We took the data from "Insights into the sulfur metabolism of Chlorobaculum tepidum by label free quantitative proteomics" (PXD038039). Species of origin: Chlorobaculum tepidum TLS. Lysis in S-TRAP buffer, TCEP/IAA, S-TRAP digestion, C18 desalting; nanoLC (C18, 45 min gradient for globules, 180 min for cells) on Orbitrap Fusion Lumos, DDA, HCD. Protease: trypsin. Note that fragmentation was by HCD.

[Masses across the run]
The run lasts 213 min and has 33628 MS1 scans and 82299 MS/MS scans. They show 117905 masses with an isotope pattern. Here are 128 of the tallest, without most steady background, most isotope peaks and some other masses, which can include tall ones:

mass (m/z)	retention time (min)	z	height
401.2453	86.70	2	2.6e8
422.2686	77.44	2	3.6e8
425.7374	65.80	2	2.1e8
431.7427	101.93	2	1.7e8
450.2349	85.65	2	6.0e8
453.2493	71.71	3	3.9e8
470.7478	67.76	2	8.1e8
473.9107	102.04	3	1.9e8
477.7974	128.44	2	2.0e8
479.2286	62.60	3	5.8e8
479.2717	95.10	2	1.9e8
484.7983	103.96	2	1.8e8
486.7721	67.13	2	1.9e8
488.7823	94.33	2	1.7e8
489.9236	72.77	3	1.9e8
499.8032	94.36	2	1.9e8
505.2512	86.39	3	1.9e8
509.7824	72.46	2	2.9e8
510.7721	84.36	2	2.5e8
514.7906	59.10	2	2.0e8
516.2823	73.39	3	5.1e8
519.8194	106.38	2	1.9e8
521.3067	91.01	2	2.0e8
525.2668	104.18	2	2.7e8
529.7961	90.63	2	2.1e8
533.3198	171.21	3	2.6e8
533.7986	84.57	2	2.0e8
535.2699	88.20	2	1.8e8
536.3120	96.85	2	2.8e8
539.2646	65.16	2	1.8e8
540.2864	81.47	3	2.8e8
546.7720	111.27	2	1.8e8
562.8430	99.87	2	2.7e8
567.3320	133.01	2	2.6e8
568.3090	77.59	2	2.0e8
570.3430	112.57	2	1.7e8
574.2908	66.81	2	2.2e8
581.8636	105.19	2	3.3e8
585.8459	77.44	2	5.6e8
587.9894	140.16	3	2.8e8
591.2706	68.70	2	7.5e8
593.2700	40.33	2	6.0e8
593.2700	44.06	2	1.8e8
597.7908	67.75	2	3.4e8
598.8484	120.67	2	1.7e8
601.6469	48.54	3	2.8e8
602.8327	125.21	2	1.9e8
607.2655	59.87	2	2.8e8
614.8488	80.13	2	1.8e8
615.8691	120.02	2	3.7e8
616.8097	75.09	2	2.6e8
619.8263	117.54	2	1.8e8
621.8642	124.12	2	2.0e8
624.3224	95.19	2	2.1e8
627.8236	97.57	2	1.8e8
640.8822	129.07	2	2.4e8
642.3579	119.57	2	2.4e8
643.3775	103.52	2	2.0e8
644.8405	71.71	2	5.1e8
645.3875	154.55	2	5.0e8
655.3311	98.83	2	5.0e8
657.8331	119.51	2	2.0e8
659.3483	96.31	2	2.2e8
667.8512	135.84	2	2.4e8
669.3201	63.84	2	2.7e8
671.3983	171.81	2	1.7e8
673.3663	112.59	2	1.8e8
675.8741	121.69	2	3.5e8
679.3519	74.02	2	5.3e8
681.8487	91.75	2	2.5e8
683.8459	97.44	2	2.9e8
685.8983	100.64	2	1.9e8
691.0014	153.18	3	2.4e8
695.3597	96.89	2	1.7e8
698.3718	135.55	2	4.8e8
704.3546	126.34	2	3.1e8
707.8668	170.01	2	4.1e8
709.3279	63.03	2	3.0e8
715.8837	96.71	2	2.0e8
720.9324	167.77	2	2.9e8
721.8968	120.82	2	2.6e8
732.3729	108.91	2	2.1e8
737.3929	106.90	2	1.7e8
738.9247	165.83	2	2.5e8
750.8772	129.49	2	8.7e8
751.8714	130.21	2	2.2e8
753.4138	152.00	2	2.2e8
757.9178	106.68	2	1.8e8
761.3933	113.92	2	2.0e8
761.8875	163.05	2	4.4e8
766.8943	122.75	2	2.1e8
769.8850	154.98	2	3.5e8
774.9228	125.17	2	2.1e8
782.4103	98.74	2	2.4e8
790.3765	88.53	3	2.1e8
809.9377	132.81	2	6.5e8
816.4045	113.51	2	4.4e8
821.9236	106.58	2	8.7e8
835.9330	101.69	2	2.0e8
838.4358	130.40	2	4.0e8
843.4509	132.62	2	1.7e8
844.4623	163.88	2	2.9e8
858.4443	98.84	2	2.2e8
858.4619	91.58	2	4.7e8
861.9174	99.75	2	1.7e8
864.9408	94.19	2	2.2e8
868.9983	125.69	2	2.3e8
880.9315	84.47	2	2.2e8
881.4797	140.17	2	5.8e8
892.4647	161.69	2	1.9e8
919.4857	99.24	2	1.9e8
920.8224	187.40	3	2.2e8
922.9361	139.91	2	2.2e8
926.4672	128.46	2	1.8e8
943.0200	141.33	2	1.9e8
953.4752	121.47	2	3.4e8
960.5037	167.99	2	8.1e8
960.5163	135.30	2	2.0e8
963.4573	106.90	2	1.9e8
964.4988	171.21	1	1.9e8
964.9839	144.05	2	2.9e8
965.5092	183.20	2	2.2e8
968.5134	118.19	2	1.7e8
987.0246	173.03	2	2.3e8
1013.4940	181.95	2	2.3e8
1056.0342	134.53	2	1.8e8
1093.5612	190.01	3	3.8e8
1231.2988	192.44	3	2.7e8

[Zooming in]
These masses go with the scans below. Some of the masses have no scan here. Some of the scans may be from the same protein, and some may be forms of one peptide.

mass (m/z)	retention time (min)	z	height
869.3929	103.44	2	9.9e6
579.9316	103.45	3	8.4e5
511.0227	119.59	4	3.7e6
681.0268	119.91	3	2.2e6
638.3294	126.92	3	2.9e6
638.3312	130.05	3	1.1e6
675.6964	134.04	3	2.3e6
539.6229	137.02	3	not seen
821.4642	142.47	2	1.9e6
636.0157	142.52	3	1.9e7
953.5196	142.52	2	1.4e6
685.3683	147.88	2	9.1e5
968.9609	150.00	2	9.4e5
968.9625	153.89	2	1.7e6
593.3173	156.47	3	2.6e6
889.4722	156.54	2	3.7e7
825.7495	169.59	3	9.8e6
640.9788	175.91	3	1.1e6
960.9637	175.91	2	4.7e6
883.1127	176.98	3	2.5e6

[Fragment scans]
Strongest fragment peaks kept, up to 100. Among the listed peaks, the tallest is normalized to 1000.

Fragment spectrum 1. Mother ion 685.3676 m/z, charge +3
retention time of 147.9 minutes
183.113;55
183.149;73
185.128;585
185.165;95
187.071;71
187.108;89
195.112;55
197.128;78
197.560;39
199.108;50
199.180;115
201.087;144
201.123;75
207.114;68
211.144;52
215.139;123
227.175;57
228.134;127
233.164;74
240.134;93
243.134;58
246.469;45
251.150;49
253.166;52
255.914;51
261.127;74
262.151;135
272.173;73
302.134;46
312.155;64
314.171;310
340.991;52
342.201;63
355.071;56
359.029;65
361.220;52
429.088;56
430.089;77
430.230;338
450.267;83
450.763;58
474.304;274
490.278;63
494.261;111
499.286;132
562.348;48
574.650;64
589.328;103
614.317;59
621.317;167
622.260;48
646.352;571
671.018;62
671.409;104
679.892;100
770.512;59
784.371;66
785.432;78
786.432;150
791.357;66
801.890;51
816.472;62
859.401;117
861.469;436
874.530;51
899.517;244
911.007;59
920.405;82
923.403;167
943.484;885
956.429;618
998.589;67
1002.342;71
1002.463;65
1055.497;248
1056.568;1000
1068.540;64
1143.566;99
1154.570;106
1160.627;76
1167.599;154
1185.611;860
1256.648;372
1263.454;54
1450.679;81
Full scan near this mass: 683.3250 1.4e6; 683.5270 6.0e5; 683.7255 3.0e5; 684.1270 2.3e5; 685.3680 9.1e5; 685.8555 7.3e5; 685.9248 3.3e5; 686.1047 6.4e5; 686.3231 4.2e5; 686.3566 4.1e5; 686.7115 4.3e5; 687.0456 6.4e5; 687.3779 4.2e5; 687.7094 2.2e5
Leading candidate: RFVSMYGDVVLDLKPADK picked at isotope +1
Probability correct: 99%
Protein: Pyruvate, phosphate dikinase (ppd, Q8KBV0)
Peak assignments: y4 430.230, y8++ 450.267, b4 490.278, b5 621.317, y6 671.409, y7 786.432, y8 899.517, b8 956.429, y9 998.589, b9 1055.497, b10 1154.570

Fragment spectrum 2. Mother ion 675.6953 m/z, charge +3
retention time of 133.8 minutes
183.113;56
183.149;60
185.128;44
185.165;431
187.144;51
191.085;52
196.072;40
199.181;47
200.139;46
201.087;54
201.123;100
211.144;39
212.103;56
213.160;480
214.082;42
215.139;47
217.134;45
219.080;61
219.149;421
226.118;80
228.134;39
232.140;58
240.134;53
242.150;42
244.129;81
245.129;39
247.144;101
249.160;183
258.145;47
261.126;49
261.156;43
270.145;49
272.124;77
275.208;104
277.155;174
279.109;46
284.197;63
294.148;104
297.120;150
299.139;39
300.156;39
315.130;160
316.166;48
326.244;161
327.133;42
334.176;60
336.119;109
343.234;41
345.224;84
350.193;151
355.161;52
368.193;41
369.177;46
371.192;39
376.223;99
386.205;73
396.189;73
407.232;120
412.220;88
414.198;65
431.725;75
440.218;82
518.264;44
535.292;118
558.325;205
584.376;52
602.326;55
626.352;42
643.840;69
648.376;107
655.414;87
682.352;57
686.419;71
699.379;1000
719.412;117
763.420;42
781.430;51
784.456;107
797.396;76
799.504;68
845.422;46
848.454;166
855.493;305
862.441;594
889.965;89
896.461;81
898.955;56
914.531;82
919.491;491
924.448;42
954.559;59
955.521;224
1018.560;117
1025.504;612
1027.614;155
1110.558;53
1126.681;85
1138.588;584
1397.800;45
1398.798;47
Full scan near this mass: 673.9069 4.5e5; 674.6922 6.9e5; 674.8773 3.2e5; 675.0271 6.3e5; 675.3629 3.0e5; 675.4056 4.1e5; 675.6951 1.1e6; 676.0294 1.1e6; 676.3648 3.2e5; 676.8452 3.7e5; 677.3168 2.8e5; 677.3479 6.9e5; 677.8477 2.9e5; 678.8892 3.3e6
Leading candidate: FVSMYGDVVLDLKPADKK
Probability correct: 90%
Protein: Pyruvate, phosphate dikinase (ppd, Q8KBV0)
Peak assignments: a2 219.149, b2 247.144, y2 275.208, b3-H2O 316.166, b3 334.176, y5 558.325, y6 686.419, y7 799.504, y16++ 889.965, y8 914.531, y9 1027.614, y10 1126.681, y13 1397.800, y13 isotope 1398.798
Probable co-eluting peptide: LVLYYPQEIGR (2+), giving b2 213.160, y2 232.140, b3 326.244, y3 345.224, y5 602.326, y6 699.379, y7 862.441, y8 1025.504, y9 1138.588

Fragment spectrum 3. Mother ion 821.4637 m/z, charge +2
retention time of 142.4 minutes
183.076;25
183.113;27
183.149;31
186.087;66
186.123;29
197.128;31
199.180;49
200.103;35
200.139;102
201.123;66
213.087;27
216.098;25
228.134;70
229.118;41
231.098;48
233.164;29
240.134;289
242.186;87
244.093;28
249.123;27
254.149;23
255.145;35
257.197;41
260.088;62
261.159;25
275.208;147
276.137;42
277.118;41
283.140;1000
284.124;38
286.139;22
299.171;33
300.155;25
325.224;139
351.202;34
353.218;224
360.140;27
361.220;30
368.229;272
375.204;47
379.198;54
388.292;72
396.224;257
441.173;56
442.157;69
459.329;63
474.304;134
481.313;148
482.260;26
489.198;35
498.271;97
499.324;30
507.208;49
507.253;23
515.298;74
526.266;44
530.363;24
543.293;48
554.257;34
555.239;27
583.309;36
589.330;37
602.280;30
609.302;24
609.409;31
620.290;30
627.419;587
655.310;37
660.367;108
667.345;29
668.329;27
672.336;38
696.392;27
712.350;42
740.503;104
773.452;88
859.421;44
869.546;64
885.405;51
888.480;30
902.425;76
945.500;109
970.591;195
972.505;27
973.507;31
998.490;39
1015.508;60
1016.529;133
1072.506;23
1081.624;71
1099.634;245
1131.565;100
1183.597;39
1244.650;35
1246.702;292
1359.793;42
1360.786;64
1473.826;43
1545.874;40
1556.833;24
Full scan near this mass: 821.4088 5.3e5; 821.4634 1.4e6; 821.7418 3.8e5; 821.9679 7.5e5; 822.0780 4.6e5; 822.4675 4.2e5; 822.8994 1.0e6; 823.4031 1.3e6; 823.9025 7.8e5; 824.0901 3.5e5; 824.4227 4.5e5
Leading candidate: PANLFETEIPAALKK
Probability correct: 99%
Protein: Pyruvate, phosphate dikinase (ppd, Q8KBV0)
Peak assignments: internal AN 186.087, internal NL-CO 200.139, internal ET-H2O 213.087, internal NL 228.134, internal ET 231.098, internal LF-CO 233.164, internal PAA 240.134, internal LK 242.186, internal FE-CO 249.123, a3 255.145, y2-H2O 257.197, internal LF 261.159, y2 275.208, internal FE 277.118, b3 283.140, internal ANL 299.171, internal IPAA 353.218, internal ETE 360.140, a4 368.229, internal NLF 375.204, b4-NH3 379.198, y3 388.292, b4 396.224, y4 459.329, internal PAALK 481.313, internal FETE 507.208, a5 515.298, b5-NH3 526.266, y5 530.363, b5 543.293, y6 627.419, b6-NH3 655.310, b6 672.336, y7 740.503, y8 869.546, b8-NH3 885.405, b8 902.425, y9 970.591, b9-NH3 998.490, b9 1015.508, y10-H2O 1081.624, y10 1099.634, b11 1183.597, y11 1246.702, y12 1359.793, y12 isotope 1360.786, y13 1473.826

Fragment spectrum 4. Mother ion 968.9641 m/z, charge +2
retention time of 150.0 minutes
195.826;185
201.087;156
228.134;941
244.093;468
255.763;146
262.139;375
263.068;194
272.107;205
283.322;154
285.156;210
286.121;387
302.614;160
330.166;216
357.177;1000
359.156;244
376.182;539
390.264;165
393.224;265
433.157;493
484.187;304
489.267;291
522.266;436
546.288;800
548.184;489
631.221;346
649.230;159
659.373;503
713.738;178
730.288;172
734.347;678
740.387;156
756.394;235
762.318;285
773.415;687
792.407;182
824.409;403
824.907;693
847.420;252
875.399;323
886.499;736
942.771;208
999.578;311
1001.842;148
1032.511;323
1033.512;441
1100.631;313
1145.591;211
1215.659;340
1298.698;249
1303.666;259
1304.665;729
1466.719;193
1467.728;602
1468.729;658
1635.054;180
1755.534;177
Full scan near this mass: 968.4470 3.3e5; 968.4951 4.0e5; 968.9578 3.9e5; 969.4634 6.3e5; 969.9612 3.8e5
Leading candidate: ASMPGMM(ox)DTILNLGLNDK
Probability correct: 65%
Competing matches: ASMPGM(ox)MDTILNLGLNDK, 30%
Protein: Pyruvate, phosphate dikinase (ppd, Q8KBV0)
Peak assignments for the leading candidate: y2 262.139, b3-H2O 272.107, internal NLG 285.156, internal MPG 286.121, internal DTI 330.166, y3-NH3 359.156, y3 376.182, internal PGMM(ox) 433.157, y4 489.267, y5 546.288, internal PGMM(ox)D 548.184, internal PGMM(ox)DT 649.230, y6 659.373, y7-NH3 756.394, y7 773.415, y15-CH4SO++ 792.407, y15++ 824.409, y15++ isotope 824.907, y8 886.499, y9 999.578, y10 1100.631, y11 1215.659, y12-CH4SO 1298.698
Probable co-eluting peptide: INEIYGTLNALPDEAFR (2+), giving b2 228.134, b3 357.177, y3 393.224, y4 522.266, y6 734.347, y9 1032.511, y10 1145.591, y12 1303.666, y13 1466.719

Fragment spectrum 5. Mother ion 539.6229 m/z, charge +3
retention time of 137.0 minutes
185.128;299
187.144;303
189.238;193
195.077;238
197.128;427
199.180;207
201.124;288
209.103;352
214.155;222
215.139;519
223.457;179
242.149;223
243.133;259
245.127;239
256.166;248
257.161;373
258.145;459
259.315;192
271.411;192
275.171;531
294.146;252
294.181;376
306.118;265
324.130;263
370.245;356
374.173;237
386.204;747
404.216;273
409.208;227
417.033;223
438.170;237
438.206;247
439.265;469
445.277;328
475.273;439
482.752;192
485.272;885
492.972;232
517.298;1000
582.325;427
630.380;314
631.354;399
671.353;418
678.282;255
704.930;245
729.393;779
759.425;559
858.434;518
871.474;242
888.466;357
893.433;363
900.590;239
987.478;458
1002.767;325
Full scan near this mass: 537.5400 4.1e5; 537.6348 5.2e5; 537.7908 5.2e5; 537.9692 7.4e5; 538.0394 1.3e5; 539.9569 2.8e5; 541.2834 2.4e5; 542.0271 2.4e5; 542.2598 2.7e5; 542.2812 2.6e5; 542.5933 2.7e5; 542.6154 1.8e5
Leading candidate: KQIDPFEEILEQK
Probability correct: 99%
Protein: Pyruvate, phosphate dikinase (ppd, Q8KBV0)
Peak assignments: internal QI-CO 214.155, internal EI-CO 215.139, internal QI 242.149, internal EI 243.133, internal PF 245.127, b2 257.161, y2-NH3 258.145, y2 275.171, b3 370.245, internal PFE 374.173, y3-H2O 386.204, y3 404.216, b4 485.272, y4 517.298, b5 582.325, y5 630.380, b6 729.393, y6 759.425, b7 858.434, y7 888.466, b8 987.478

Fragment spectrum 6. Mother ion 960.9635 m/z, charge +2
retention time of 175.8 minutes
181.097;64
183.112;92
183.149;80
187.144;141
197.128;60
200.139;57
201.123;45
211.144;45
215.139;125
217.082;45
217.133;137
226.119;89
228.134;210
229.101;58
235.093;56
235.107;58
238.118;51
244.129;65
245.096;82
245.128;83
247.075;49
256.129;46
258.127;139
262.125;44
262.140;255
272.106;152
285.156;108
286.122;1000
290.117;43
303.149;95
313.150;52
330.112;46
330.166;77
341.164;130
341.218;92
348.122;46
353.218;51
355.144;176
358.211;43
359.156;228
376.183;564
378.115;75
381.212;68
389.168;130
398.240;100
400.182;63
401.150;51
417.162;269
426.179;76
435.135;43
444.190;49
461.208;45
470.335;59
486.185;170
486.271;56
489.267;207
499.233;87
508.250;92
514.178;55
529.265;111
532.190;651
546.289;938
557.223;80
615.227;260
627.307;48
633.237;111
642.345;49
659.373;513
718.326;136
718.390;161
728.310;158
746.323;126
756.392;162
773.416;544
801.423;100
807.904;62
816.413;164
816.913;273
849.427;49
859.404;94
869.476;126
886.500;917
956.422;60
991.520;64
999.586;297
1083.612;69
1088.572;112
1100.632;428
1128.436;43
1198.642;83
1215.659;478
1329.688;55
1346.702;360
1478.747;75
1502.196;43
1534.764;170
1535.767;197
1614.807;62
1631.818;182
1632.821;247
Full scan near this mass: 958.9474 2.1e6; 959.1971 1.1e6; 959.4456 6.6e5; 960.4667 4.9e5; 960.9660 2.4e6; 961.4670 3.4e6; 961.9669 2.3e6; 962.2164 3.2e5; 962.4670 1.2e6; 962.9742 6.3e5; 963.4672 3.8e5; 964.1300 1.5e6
Leading candidate: ASMPGMMDTILNLGLNDK
Probability correct: 99%
Protein: Pyruvate, phosphate dikinase (ppd, Q8KBV0)
Peak assignments: internal TI-CO 187.144, internal TI-H2O 197.128, internal LN-CO 200.139, internal TI 215.139, internal DT 217.082, internal LN 228.134, internal MP 229.101, y2-H2O 244.129, internal MD 247.075, a3 262.125, y2 262.140, b3-H2O 272.106, internal NLG 285.156, internal MPG 286.122, b3 290.117, internal MDT-H2O 330.112, internal DTI 330.166, internal ILN 341.218, internal MDT 348.122, y3-NH3 359.156, y3 376.183, internal MMD 378.115, internal LNLG 398.240, internal GLND 400.182, internal MPGM 417.162, b5-H2O 426.179, internal GMMD 435.135, b5 444.190, internal MDTI 461.208, y4 489.267, y5-NH3 529.265, internal PGMMD 532.190, y5 546.289, b6-H2O 557.223, internal PGMMDT 633.237, y6-NH3 642.345, y6 659.373, y7-NH3 756.392, y7 773.416, y15-NH3++ 807.904, y15++ 816.413, y15++ isotope 816.913, y8-NH3 869.476, y8 886.500, y9 999.586, y10-NH3 1083.612, y10 1100.632, y11-NH3 1198.642, y11 1215.659, y12 1346.702, y14 1534.764, y14 isotope 1535.767, y15 1631.818, y15 isotope 1632.821

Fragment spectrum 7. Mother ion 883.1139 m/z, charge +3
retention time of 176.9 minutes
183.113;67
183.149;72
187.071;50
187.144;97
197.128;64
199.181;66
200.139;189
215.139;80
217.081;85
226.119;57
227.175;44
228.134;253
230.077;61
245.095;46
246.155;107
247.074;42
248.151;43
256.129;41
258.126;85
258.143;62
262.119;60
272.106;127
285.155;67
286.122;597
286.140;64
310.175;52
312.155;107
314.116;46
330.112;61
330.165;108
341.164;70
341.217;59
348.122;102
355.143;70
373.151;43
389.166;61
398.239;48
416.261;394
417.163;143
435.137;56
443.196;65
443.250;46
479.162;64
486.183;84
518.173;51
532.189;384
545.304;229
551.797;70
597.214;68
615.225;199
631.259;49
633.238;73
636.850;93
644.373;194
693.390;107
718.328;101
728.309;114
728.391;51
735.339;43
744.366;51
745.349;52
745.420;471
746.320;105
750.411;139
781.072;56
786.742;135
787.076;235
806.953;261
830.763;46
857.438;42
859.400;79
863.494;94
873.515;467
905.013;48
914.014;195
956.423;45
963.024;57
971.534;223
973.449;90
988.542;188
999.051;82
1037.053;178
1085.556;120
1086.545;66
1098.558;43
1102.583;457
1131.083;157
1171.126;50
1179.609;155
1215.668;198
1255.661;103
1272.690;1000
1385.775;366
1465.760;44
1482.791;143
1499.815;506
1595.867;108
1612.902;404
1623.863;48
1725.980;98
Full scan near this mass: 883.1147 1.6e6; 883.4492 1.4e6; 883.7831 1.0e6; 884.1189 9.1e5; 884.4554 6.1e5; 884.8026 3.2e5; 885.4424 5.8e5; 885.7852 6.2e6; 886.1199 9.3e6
Against scan 6, the neutral mass is about 726.41 Da heavier. Shifted by that mass: scan 6's y2 to 988.542 (y9 here), y3 to 1102.583 (y10 here), y4 to 1215.668 (y11 here), y5 to 1272.690 (y12 here), y6 to 1385.775 (y13 here).
Leading candidate: ASMPGMMDTILNLGLNDKTVEGLAR
Probability correct: 99%
Protein: Pyruvate, phosphate dikinase (ppd, Q8KBV0)
Peak assignments: internal EG 187.071, internal TI-CO 187.144, internal TI-H2O 197.128, internal IL-CO 199.181, internal LN-CO 200.139, internal TI 215.139, internal DT 217.081, internal IL 227.175, internal LN 228.134, internal ND 230.077, y2 246.155, internal MD 247.074, a3 262.119, b3-H2O 272.106, internal NLG 285.155, internal MPG 286.122, internal VEG 286.140, internal DTI-H2O 312.155, internal MDT-H2O 330.112, internal DTI 330.165, internal ILN 341.217, internal MDT 348.122, internal SMPG 373.151, internal LNLG 398.239, y4 416.261, internal MPGM 417.163, internal GMMD 435.137, internal DTIL 443.250, internal MMDT 479.162, internal PGMMD 532.189, y5 545.304, y10++ 551.797, internal PGMMDT 633.238, y12++ 636.850, y6 644.373, y13++ 693.390, y7-NH3 728.391, y7 745.420, y14++ 750.411, y22+++ 786.742, y22+++ isotope 787.076, y15++ 806.953, y16++ 863.494, y8 873.515, y17-H2O++ 905.013, y17++ 914.014, y18-NH3++ 963.024, y18++ 971.534, y9 988.542, y19++ 1037.053, y10-NH3 1085.556, y10 1102.583, y21++ 1131.083, y22++ 1179.609, y11 1215.668, y12-NH3 1255.661, y12 1272.690, y13 1385.775, y14-NH3 1482.791, y14 1499.815, y15-NH3 1595.867, y15 1612.902, y16 1725.980

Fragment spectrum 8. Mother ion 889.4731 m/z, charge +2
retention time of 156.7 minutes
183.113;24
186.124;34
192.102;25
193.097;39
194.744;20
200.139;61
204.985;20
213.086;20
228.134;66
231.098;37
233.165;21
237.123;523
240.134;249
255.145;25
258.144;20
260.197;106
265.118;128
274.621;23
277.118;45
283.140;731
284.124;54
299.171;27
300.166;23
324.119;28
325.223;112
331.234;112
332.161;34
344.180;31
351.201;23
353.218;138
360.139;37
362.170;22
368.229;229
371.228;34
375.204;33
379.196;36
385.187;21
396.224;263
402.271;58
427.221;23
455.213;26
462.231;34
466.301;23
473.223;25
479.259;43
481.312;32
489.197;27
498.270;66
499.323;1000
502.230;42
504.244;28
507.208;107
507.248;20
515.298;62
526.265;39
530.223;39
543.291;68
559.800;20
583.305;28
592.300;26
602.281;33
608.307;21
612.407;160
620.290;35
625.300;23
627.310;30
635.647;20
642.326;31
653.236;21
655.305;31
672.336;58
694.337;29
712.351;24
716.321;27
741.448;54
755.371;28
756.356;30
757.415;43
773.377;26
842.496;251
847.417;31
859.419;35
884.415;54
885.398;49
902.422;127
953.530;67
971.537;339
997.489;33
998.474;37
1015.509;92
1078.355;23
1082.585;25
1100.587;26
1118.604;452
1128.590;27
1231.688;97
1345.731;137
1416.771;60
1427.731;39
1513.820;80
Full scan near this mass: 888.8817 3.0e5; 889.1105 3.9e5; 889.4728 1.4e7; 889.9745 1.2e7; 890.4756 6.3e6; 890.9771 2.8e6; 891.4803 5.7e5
Leading candidate: TYPANLFETEIPAALK
Probability correct: 99%
Protein: Pyruvate, phosphate dikinase (ppd, Q8KBV0)
Peak assignments: internal NL-CO 200.139, internal ET-H2O 213.086, internal NL 228.134, internal ET 231.098, a2 237.123, internal PAA 240.134, y2 260.197, b2 265.118, internal FE 277.118, internal PAN 283.140, internal ANL 299.171, y3 331.234, internal YPA 332.161, internal TEI 344.180, internal IPAA 353.218, internal ETE 360.139, b3 362.170, internal NLF 375.204, internal PANL 396.224, y4 402.271, internal ETEI 473.223, y5 499.323, internal NLFE 504.244, internal FETE 507.208, b5-NH3 530.223, internal PANLF 543.291, y6 612.407, b6-H2O 642.326, internal PANLFE 672.336, y7 741.448, y14++ 757.415, y8 842.496, y9-H2O 953.530, y9 971.537, y10-H2O 1100.587, y10 1118.604, y11 1231.688, y12 1345.731, y13 1416.771, y14 1513.820

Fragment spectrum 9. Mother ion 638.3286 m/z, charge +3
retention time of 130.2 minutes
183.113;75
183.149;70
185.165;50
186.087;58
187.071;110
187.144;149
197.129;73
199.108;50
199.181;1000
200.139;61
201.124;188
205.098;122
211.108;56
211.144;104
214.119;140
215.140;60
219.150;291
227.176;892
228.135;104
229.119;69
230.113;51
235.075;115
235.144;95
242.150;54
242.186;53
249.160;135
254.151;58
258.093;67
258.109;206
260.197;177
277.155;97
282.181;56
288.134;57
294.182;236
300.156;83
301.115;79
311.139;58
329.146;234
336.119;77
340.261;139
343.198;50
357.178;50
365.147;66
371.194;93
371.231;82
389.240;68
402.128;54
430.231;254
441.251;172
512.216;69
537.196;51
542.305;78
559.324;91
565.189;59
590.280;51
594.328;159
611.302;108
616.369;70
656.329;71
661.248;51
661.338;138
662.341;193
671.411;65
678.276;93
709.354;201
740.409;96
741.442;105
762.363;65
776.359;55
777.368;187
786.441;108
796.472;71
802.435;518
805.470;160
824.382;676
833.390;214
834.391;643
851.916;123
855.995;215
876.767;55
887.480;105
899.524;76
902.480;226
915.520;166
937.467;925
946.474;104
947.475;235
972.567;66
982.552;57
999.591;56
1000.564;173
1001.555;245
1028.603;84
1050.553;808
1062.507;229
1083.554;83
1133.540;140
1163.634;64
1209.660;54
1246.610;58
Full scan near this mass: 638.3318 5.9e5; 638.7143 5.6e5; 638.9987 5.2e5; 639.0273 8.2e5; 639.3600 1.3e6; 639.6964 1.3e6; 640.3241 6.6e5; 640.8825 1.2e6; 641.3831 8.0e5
Leading candidate: FVSM(ox)YGDVVLDLKPADK
Probability correct: 90%
Protein: Pyruvate, phosphate dikinase (ppd, Q8KBV0)
Peak assignments: a2 219.150, y4 430.231, y8-H2O++ 441.251, y6 671.411, y7 786.441, y8 899.524
Probable co-eluting peptide: LLIIDDNGYLK (2+), giving b2 227.176, y2 260.197, b3 340.261, y5 594.328, y6 709.354, y7 824.382, y8 937.467, y9 1050.553, y10 1163.634

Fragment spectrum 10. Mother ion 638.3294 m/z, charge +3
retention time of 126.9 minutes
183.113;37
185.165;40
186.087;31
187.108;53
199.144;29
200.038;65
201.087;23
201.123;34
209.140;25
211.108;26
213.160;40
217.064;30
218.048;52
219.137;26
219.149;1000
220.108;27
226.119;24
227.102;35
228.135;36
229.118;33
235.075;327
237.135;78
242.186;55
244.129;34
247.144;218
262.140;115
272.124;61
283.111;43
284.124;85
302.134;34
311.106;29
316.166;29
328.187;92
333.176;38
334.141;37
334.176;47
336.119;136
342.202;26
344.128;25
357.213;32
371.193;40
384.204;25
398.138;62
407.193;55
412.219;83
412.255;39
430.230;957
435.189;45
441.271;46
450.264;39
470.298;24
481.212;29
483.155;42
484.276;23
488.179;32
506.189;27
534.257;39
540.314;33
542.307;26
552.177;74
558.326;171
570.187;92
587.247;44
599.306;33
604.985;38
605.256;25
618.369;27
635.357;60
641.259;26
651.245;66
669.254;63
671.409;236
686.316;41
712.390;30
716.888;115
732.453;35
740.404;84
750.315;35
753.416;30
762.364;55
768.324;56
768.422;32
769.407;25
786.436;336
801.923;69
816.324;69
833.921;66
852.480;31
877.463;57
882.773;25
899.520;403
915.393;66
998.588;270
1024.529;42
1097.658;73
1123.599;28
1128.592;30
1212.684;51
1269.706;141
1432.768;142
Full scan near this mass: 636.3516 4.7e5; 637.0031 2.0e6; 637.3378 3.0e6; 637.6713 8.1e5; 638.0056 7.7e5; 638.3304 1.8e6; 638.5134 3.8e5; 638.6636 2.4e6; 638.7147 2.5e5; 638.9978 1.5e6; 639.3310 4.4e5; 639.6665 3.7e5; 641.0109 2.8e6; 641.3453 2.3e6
Same precursor as scan 9, but 3 min earlier. Recurring here: scan 9's y4, y6, y7 and y8.
Leading candidate: FVSM(ox)YGDVVLDLKPADK
Probability correct: 99%
Protein: Pyruvate, phosphate dikinase (ppd, Q8KBV0)
Peak assignments: internal VL-CO 185.165, internal VS 187.108, internal VV 199.144, internal LD-CO 201.123, internal VL 213.160, internal SM(ox)-H2O 217.064, a2 219.149, internal LD 229.118, internal SM(ox) 235.075, internal LK 242.186, y2-H2O 244.129, b2 247.144, y2 262.140, internal GDV 272.124, internal M(ox)Y-CO 283.111, internal PAD 284.124, internal M(ox)Y 311.106, b3-H2O 316.166, internal VLD 328.187, y3 333.176, internal VSM(ox) 334.141, b3 334.176, internal YGD 336.119, internal LDL 342.202, internal DLK 357.213, internal GDVV 371.193, internal SM(ox)Y 398.138, y4-H2O 412.219, y4 430.230, internal YGDV 435.189, internal VLDL 441.271, y8++ 450.264, internal LDLK 470.298, b4 481.212, internal M(ox)YGD 483.155, y5-H2O 540.314, y5 558.326, y12++ 635.357, y6 671.409, y13++ 716.888, y7-H2O 768.422, y7-NH3 769.407, y7 786.436, y15-CH4SO++ 801.923, b7 816.324, y15++ 833.921, y8 899.520, b8 915.393, y9 998.588, y10 1097.658, y11 1212.684, y12 1269.706, y13 1432.768

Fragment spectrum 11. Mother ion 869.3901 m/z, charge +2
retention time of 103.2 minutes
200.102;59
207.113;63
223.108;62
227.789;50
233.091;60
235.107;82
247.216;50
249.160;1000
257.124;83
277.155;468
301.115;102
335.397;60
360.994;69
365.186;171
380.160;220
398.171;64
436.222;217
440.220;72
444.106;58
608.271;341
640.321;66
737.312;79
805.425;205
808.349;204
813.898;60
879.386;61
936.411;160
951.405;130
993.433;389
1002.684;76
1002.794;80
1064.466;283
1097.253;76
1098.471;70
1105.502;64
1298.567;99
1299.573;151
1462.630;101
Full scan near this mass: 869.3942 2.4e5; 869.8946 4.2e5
Leading candidate: YIYSFAGGAAEGDASMK
Probability correct: 99%
Protein: Pyruvate, phosphate dikinase (ppd, Q8KBV0)
Peak assignments: internal GAA 200.102, internal SF-CO 207.113, internal SF 235.107, a2 249.160, internal AGGA 257.124, b2 277.155, y3 365.186, internal YSF-H2O 380.160, internal YSF 398.171, y4 436.222, b3 440.220, y6 608.271, y7 737.312, y8 808.349, y9 879.386, y10 936.411, y11 993.433, y12 1064.466, y14 1298.567, y14 isotope 1299.573

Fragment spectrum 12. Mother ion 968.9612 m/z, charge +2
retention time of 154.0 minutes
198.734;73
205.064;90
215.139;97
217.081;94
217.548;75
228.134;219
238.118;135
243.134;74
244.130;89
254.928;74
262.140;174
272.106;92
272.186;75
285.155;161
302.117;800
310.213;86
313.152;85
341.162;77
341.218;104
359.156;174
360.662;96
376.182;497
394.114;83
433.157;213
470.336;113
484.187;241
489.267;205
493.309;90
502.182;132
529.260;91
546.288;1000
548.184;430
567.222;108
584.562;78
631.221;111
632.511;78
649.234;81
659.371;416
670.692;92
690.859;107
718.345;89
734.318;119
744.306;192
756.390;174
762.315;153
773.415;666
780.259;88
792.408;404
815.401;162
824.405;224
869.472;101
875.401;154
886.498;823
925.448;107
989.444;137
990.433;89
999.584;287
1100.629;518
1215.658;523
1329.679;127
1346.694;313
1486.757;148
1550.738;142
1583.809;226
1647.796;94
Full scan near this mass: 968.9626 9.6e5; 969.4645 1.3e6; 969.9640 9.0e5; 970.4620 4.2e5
Relative to scan 6, this peptide measures about 16.00 Da heavier. Recurring here: that scan's y5, y6, y7, y8, y9, y10, y11 and y12. Moved by the same mass, divided by the ion's charge: that scan's y15 to 1647.796, y15++ to 824.405.
Leading candidate: ASMPGM(ox)MDTILNLGLNDK
Probability correct: 95%
Protein: Pyruvate, phosphate dikinase (ppd, Q8KBV0)
Peak assignments: internal GM(ox) 205.064, internal TI 215.139, internal DT 217.081, internal LN 228.134, y2-H2O 244.130, y2 262.140, b3-H2O 272.106, internal NLG 285.155, internal PGM(ox) 302.117, internal ILN 341.218, y3-NH3 359.156, y3 376.182, internal MPGM(ox) 433.157, y4 489.267, y5-NH3 529.260, y5 546.288, internal PGM(ox)MD 548.184, internal PGM(ox)MDT 649.234, y6 659.371, y7-NH3 756.390, y7 773.415, y15-CH4SO++ 792.408, y15-H2O++ 815.401, y15++ 824.405, y8-NH3 869.472, y8 886.498, y9 999.584, y10 1100.629, y11 1215.658, y12-NH3 1329.679, y12 1346.694, y14-CH4SO 1486.757, y15-CH4SO 1583.809, y15 1647.796

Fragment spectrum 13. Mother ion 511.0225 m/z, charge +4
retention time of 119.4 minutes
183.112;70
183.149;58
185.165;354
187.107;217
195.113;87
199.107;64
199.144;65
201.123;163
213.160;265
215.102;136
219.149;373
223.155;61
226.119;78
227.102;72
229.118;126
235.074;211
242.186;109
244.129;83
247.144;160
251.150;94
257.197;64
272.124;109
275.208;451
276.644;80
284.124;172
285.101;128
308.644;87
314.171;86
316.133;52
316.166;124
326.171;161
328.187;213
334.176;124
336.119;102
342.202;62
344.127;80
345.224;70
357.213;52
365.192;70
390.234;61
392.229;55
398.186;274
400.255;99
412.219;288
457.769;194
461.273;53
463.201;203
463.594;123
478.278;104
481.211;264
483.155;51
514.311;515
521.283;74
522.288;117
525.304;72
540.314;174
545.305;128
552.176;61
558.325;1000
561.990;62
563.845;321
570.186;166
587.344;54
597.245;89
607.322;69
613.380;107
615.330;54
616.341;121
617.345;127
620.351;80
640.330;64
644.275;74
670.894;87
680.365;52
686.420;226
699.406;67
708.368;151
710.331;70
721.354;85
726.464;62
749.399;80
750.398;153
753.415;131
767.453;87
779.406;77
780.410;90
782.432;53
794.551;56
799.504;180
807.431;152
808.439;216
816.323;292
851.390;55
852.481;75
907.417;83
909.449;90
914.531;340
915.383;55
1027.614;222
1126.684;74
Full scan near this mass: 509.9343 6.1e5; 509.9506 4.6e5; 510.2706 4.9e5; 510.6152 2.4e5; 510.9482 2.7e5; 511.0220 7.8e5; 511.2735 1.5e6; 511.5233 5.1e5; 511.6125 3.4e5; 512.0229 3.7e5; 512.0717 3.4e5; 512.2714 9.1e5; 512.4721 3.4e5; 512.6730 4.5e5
Relative to scan 2, the neutral mass is about 16.00 Da heavier. Shared peaks include that scan's b3, y2, y5, y6, y7, y8, y9 and y10.
Leading candidate: FVSM(ox)YGDVVLDLKPADKK
Probability correct: 99%
Protein: Pyruvate, phosphate dikinase (ppd, Q8KBV0)
Peak assignments: internal VL-CO 185.165, y3-NH3++ 187.107, internal VV 199.144, internal LD-CO 201.123, internal VL 213.160, internal DV 215.102, a2 219.149, internal LD 229.118, internal SM(ox) 235.074, internal LK 242.186, internal DK 244.129, b2 247.144, y2-H2O 257.197, internal GDV 272.124, y2 275.208, internal PAD 284.124, internal DVV 314.171, b3-H2O 316.166, internal VLD 328.187, b3 334.176, internal YGD 336.119, internal LDL 342.202, internal DLK 357.213, y3 390.234, y7++ 400.255, internal KPAD 412.219, y8++ 457.769, y4 461.273, b4-H2O 463.201, b4 481.211, internal M(ox)YGD 483.155, y9++ 514.311, y5-H2O 540.314, y5 558.325, y10++ 563.845, y11++ 613.380, b5 644.275, y12++ 670.894, y6 686.420, y13++ 699.406, y7 799.504, b7 816.323, b8-CH4SO 851.390, y8 914.531, b8 915.383, y9 1027.614, y10 1126.684
Probable co-eluting peptide: HLAAGAVEYAAELGR (3+), giving b2 251.150, y3 345.224, b6 521.283, y5 545.305, y6 616.341, b7 620.351, b8 749.399, y7 779.406

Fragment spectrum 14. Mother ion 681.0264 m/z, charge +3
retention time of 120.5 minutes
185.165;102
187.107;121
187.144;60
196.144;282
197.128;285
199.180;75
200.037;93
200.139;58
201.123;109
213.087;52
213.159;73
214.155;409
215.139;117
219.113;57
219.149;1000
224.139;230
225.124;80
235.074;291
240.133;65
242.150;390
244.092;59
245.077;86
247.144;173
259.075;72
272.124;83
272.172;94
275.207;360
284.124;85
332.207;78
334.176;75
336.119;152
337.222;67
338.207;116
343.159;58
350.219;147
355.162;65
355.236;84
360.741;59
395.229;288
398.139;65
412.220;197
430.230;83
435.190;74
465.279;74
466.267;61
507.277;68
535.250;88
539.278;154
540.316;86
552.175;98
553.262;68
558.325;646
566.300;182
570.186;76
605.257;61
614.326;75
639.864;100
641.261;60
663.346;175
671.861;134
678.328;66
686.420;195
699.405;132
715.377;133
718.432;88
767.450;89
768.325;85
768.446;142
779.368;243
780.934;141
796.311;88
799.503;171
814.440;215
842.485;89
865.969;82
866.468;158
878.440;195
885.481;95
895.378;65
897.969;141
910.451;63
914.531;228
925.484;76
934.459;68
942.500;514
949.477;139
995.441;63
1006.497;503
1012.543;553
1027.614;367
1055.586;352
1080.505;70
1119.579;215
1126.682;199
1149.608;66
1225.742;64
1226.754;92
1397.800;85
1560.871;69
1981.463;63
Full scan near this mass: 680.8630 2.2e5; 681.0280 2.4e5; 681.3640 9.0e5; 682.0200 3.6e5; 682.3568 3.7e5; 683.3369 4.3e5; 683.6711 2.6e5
Same neutral mass as scan 13, at another charge. The peaks in common include scan 13's y2, y5, y6, y7, y8, y9, y10 and y13++.
Leading candidate: FVSM(ox)YGDVVLDLKPADKK
Probability correct: 99%
Protein: Pyruvate, phosphate dikinase (ppd, Q8KBV0)
Peak assignments: y3-NH3++ 187.107, a2 219.149, b2 247.144, internal GDV 272.124, y2 275.207, internal PAD 284.124, b3 334.176, internal YGD 336.119, internal SM(ox)Y 398.139, internal KPAD 412.220, internal YGDV 435.190, y5-H2O 540.316, y5 558.325, y6 686.420, y13++ 699.405, y14++ 780.934, y7 799.503, y16-CH4SO++ 865.969, y16-CH4SO++ isotope 866.468, y16++ 897.969, y8 914.531, y9 1027.614, y10 1126.682, y11 1225.742, y11 isotope 1226.754, y13 1397.800, y14 1560.871
Probable co-eluting peptide: QLIGAVTNM(ox)IER (2+), giving b2 242.150, b3 355.236, y5 678.328, y6 779.368, y7 878.440, y8 949.477, y9 1006.497, y10 1119.579

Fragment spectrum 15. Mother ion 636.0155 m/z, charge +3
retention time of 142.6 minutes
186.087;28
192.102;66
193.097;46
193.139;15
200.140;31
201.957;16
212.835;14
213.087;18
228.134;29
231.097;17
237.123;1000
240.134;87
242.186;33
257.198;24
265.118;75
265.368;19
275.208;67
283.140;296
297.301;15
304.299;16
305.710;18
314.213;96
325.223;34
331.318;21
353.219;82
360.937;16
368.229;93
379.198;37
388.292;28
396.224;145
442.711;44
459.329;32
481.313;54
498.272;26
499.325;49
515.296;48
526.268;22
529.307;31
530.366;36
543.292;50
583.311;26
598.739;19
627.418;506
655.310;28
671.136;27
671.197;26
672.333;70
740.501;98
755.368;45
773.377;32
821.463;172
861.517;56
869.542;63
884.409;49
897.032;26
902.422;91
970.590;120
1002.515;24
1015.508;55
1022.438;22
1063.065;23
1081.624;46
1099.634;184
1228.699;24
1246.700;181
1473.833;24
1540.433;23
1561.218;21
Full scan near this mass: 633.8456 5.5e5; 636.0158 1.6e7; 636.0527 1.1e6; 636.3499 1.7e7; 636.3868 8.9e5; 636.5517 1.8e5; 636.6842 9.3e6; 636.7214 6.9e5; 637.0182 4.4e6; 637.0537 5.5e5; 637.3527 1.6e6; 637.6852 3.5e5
Compared with scan 8, this peptide measures about 128.09 Da heavier. The peaks in common include that scan's b2. Shifted by that mass: that scan's y2 to 388.292 (y3 here), y3 to 459.329 (y4 here), y4 to 530.366 (y5 here), y5 to 627.418 (y6 here), y6 to 740.501 (y7 here).
Leading candidate: TYPANLFETEIPAALKK
Probability correct: 99%
Protein: Pyruvate, phosphate dikinase (ppd, Q8KBV0)
Peak assignments: internal AN 186.087, internal NL-CO 200.140, internal ET-H2O 213.087, internal NL 228.134, internal ET 231.097, a2 237.123, internal PAA 240.134, internal LK 242.186, y2-H2O 257.198, b2 265.118, y2 275.208, internal PAN 283.140, y6++ 314.213, internal IPAA 353.219, y3 388.292, internal PANL 396.224, y4 459.329, internal PAALK 481.313, y5 530.366, internal PANLF 543.292, y6 627.418, internal PANLFE 672.333, y7 740.501, y15++ 821.463, y8 869.542, y9 970.590, y10-H2O 1081.624, y10 1099.634, y11-H2O 1228.699, y11 1246.700, y13 1473.833

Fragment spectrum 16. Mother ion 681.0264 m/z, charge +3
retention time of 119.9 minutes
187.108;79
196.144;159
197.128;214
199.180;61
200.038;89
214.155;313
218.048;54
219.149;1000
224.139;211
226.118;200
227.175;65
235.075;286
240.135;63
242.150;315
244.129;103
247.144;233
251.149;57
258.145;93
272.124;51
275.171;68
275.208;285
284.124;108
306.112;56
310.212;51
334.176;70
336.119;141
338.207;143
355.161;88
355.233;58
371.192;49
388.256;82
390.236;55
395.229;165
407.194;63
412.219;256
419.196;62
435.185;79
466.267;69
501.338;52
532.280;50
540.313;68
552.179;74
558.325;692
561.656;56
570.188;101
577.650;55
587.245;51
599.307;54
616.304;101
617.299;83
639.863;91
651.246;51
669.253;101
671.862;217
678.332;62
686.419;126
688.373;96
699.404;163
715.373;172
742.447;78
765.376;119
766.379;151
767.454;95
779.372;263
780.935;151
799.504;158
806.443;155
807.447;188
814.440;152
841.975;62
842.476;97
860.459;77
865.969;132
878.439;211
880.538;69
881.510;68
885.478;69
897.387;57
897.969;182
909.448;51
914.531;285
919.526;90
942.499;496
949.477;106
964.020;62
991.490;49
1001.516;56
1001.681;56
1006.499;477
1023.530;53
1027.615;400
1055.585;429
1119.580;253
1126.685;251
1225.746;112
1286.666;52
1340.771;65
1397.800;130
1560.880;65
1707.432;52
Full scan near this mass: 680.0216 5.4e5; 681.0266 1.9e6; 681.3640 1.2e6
Same precursor as scan 14. The peaks in common include that scan's y8, y9, y10, y11, y13, y13++, y14++ and y16++.
Leading candidate: FVSM(ox)YGDVVLDLKPADKK
Probability correct: 99%
Protein: Pyruvate, phosphate dikinase (ppd, Q8KBV0)
Peak assignments: y3-NH3++ 187.108, a2 219.149, b2 247.144, internal GDV 272.124, y2 275.208, internal PAD 284.124, b3 334.176, internal YGD 336.119, internal GDVV 371.192, y3 390.236, internal KPAD 412.219, internal YGDV 435.185, y5-H2O 540.313, y5 558.325, y6 686.419, y13++ 699.404, y14++ 780.935, y7 799.504, y16-CH4SO++ 865.969, b8-H2O 897.387, y16++ 897.969, y8 914.531, y9 1027.615, y10 1126.685, y11 1225.746, y12 1340.771, y13 1397.800
Probable co-eluting peptide: QLIGAVTNM(ox)IER (2+), giving b2 242.150, b3 355.233, y6 779.372, y7 878.439, y8 949.477, y9 1006.499, y10 1119.580

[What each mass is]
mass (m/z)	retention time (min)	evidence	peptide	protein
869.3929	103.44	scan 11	YIYSFAGGAAEGDASMK	ppd
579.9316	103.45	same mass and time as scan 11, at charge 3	YIYSFAGGAAEGDASMK	ppd
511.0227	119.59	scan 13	FVSM(ox)YGDVVLDLKPADKK	ppd
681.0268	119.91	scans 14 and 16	FVSM(ox)YGDVVLDLKPADKK	ppd
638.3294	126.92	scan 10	FVSM(ox)YGDVVLDLKPADK	ppd
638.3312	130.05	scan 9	FVSM(ox)YGDVVLDLKPADK	ppd
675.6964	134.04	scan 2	FVSMYGDVVLDLKPADKK	ppd
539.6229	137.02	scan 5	KQIDPFEEILEQK	ppd
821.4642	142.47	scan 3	PANLFETEIPAALKK	ppd
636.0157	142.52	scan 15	TYPANLFETEIPAALKK	ppd
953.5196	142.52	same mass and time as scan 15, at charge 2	TYPANLFETEIPAALKK	ppd
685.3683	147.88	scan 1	RFVSMYGDVVLDLKPADK picked at isotope +1	ppd
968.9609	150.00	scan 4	ASMPGMM(ox)DTILNLGLNDK (site uncertain)	ppd
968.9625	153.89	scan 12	ASMPGM(ox)MDTILNLGLNDK	ppd
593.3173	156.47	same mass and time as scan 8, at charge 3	TYPANLFETEIPAALK	ppd
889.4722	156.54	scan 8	TYPANLFETEIPAALK	ppd
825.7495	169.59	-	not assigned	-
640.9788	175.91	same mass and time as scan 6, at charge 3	ASMPGMMDTILNLGLNDK	ppd
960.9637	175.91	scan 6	ASMPGMMDTILNLGLNDK	ppd
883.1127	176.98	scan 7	ASMPGMMDTILNLGLNDKTVEGLAR	ppd

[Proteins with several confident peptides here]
- Scans 1, 2, 3, 4, 5, 6, 7, 8, 9, 10, 11, 12, 13, 14, 15 and 16: 10 peptides of Pyruvate, phosphate dikinase (ppd, Q8KBV0). These scans cover residues 16-32, 72-88, 114-138 and 152-182 of its 915 residues.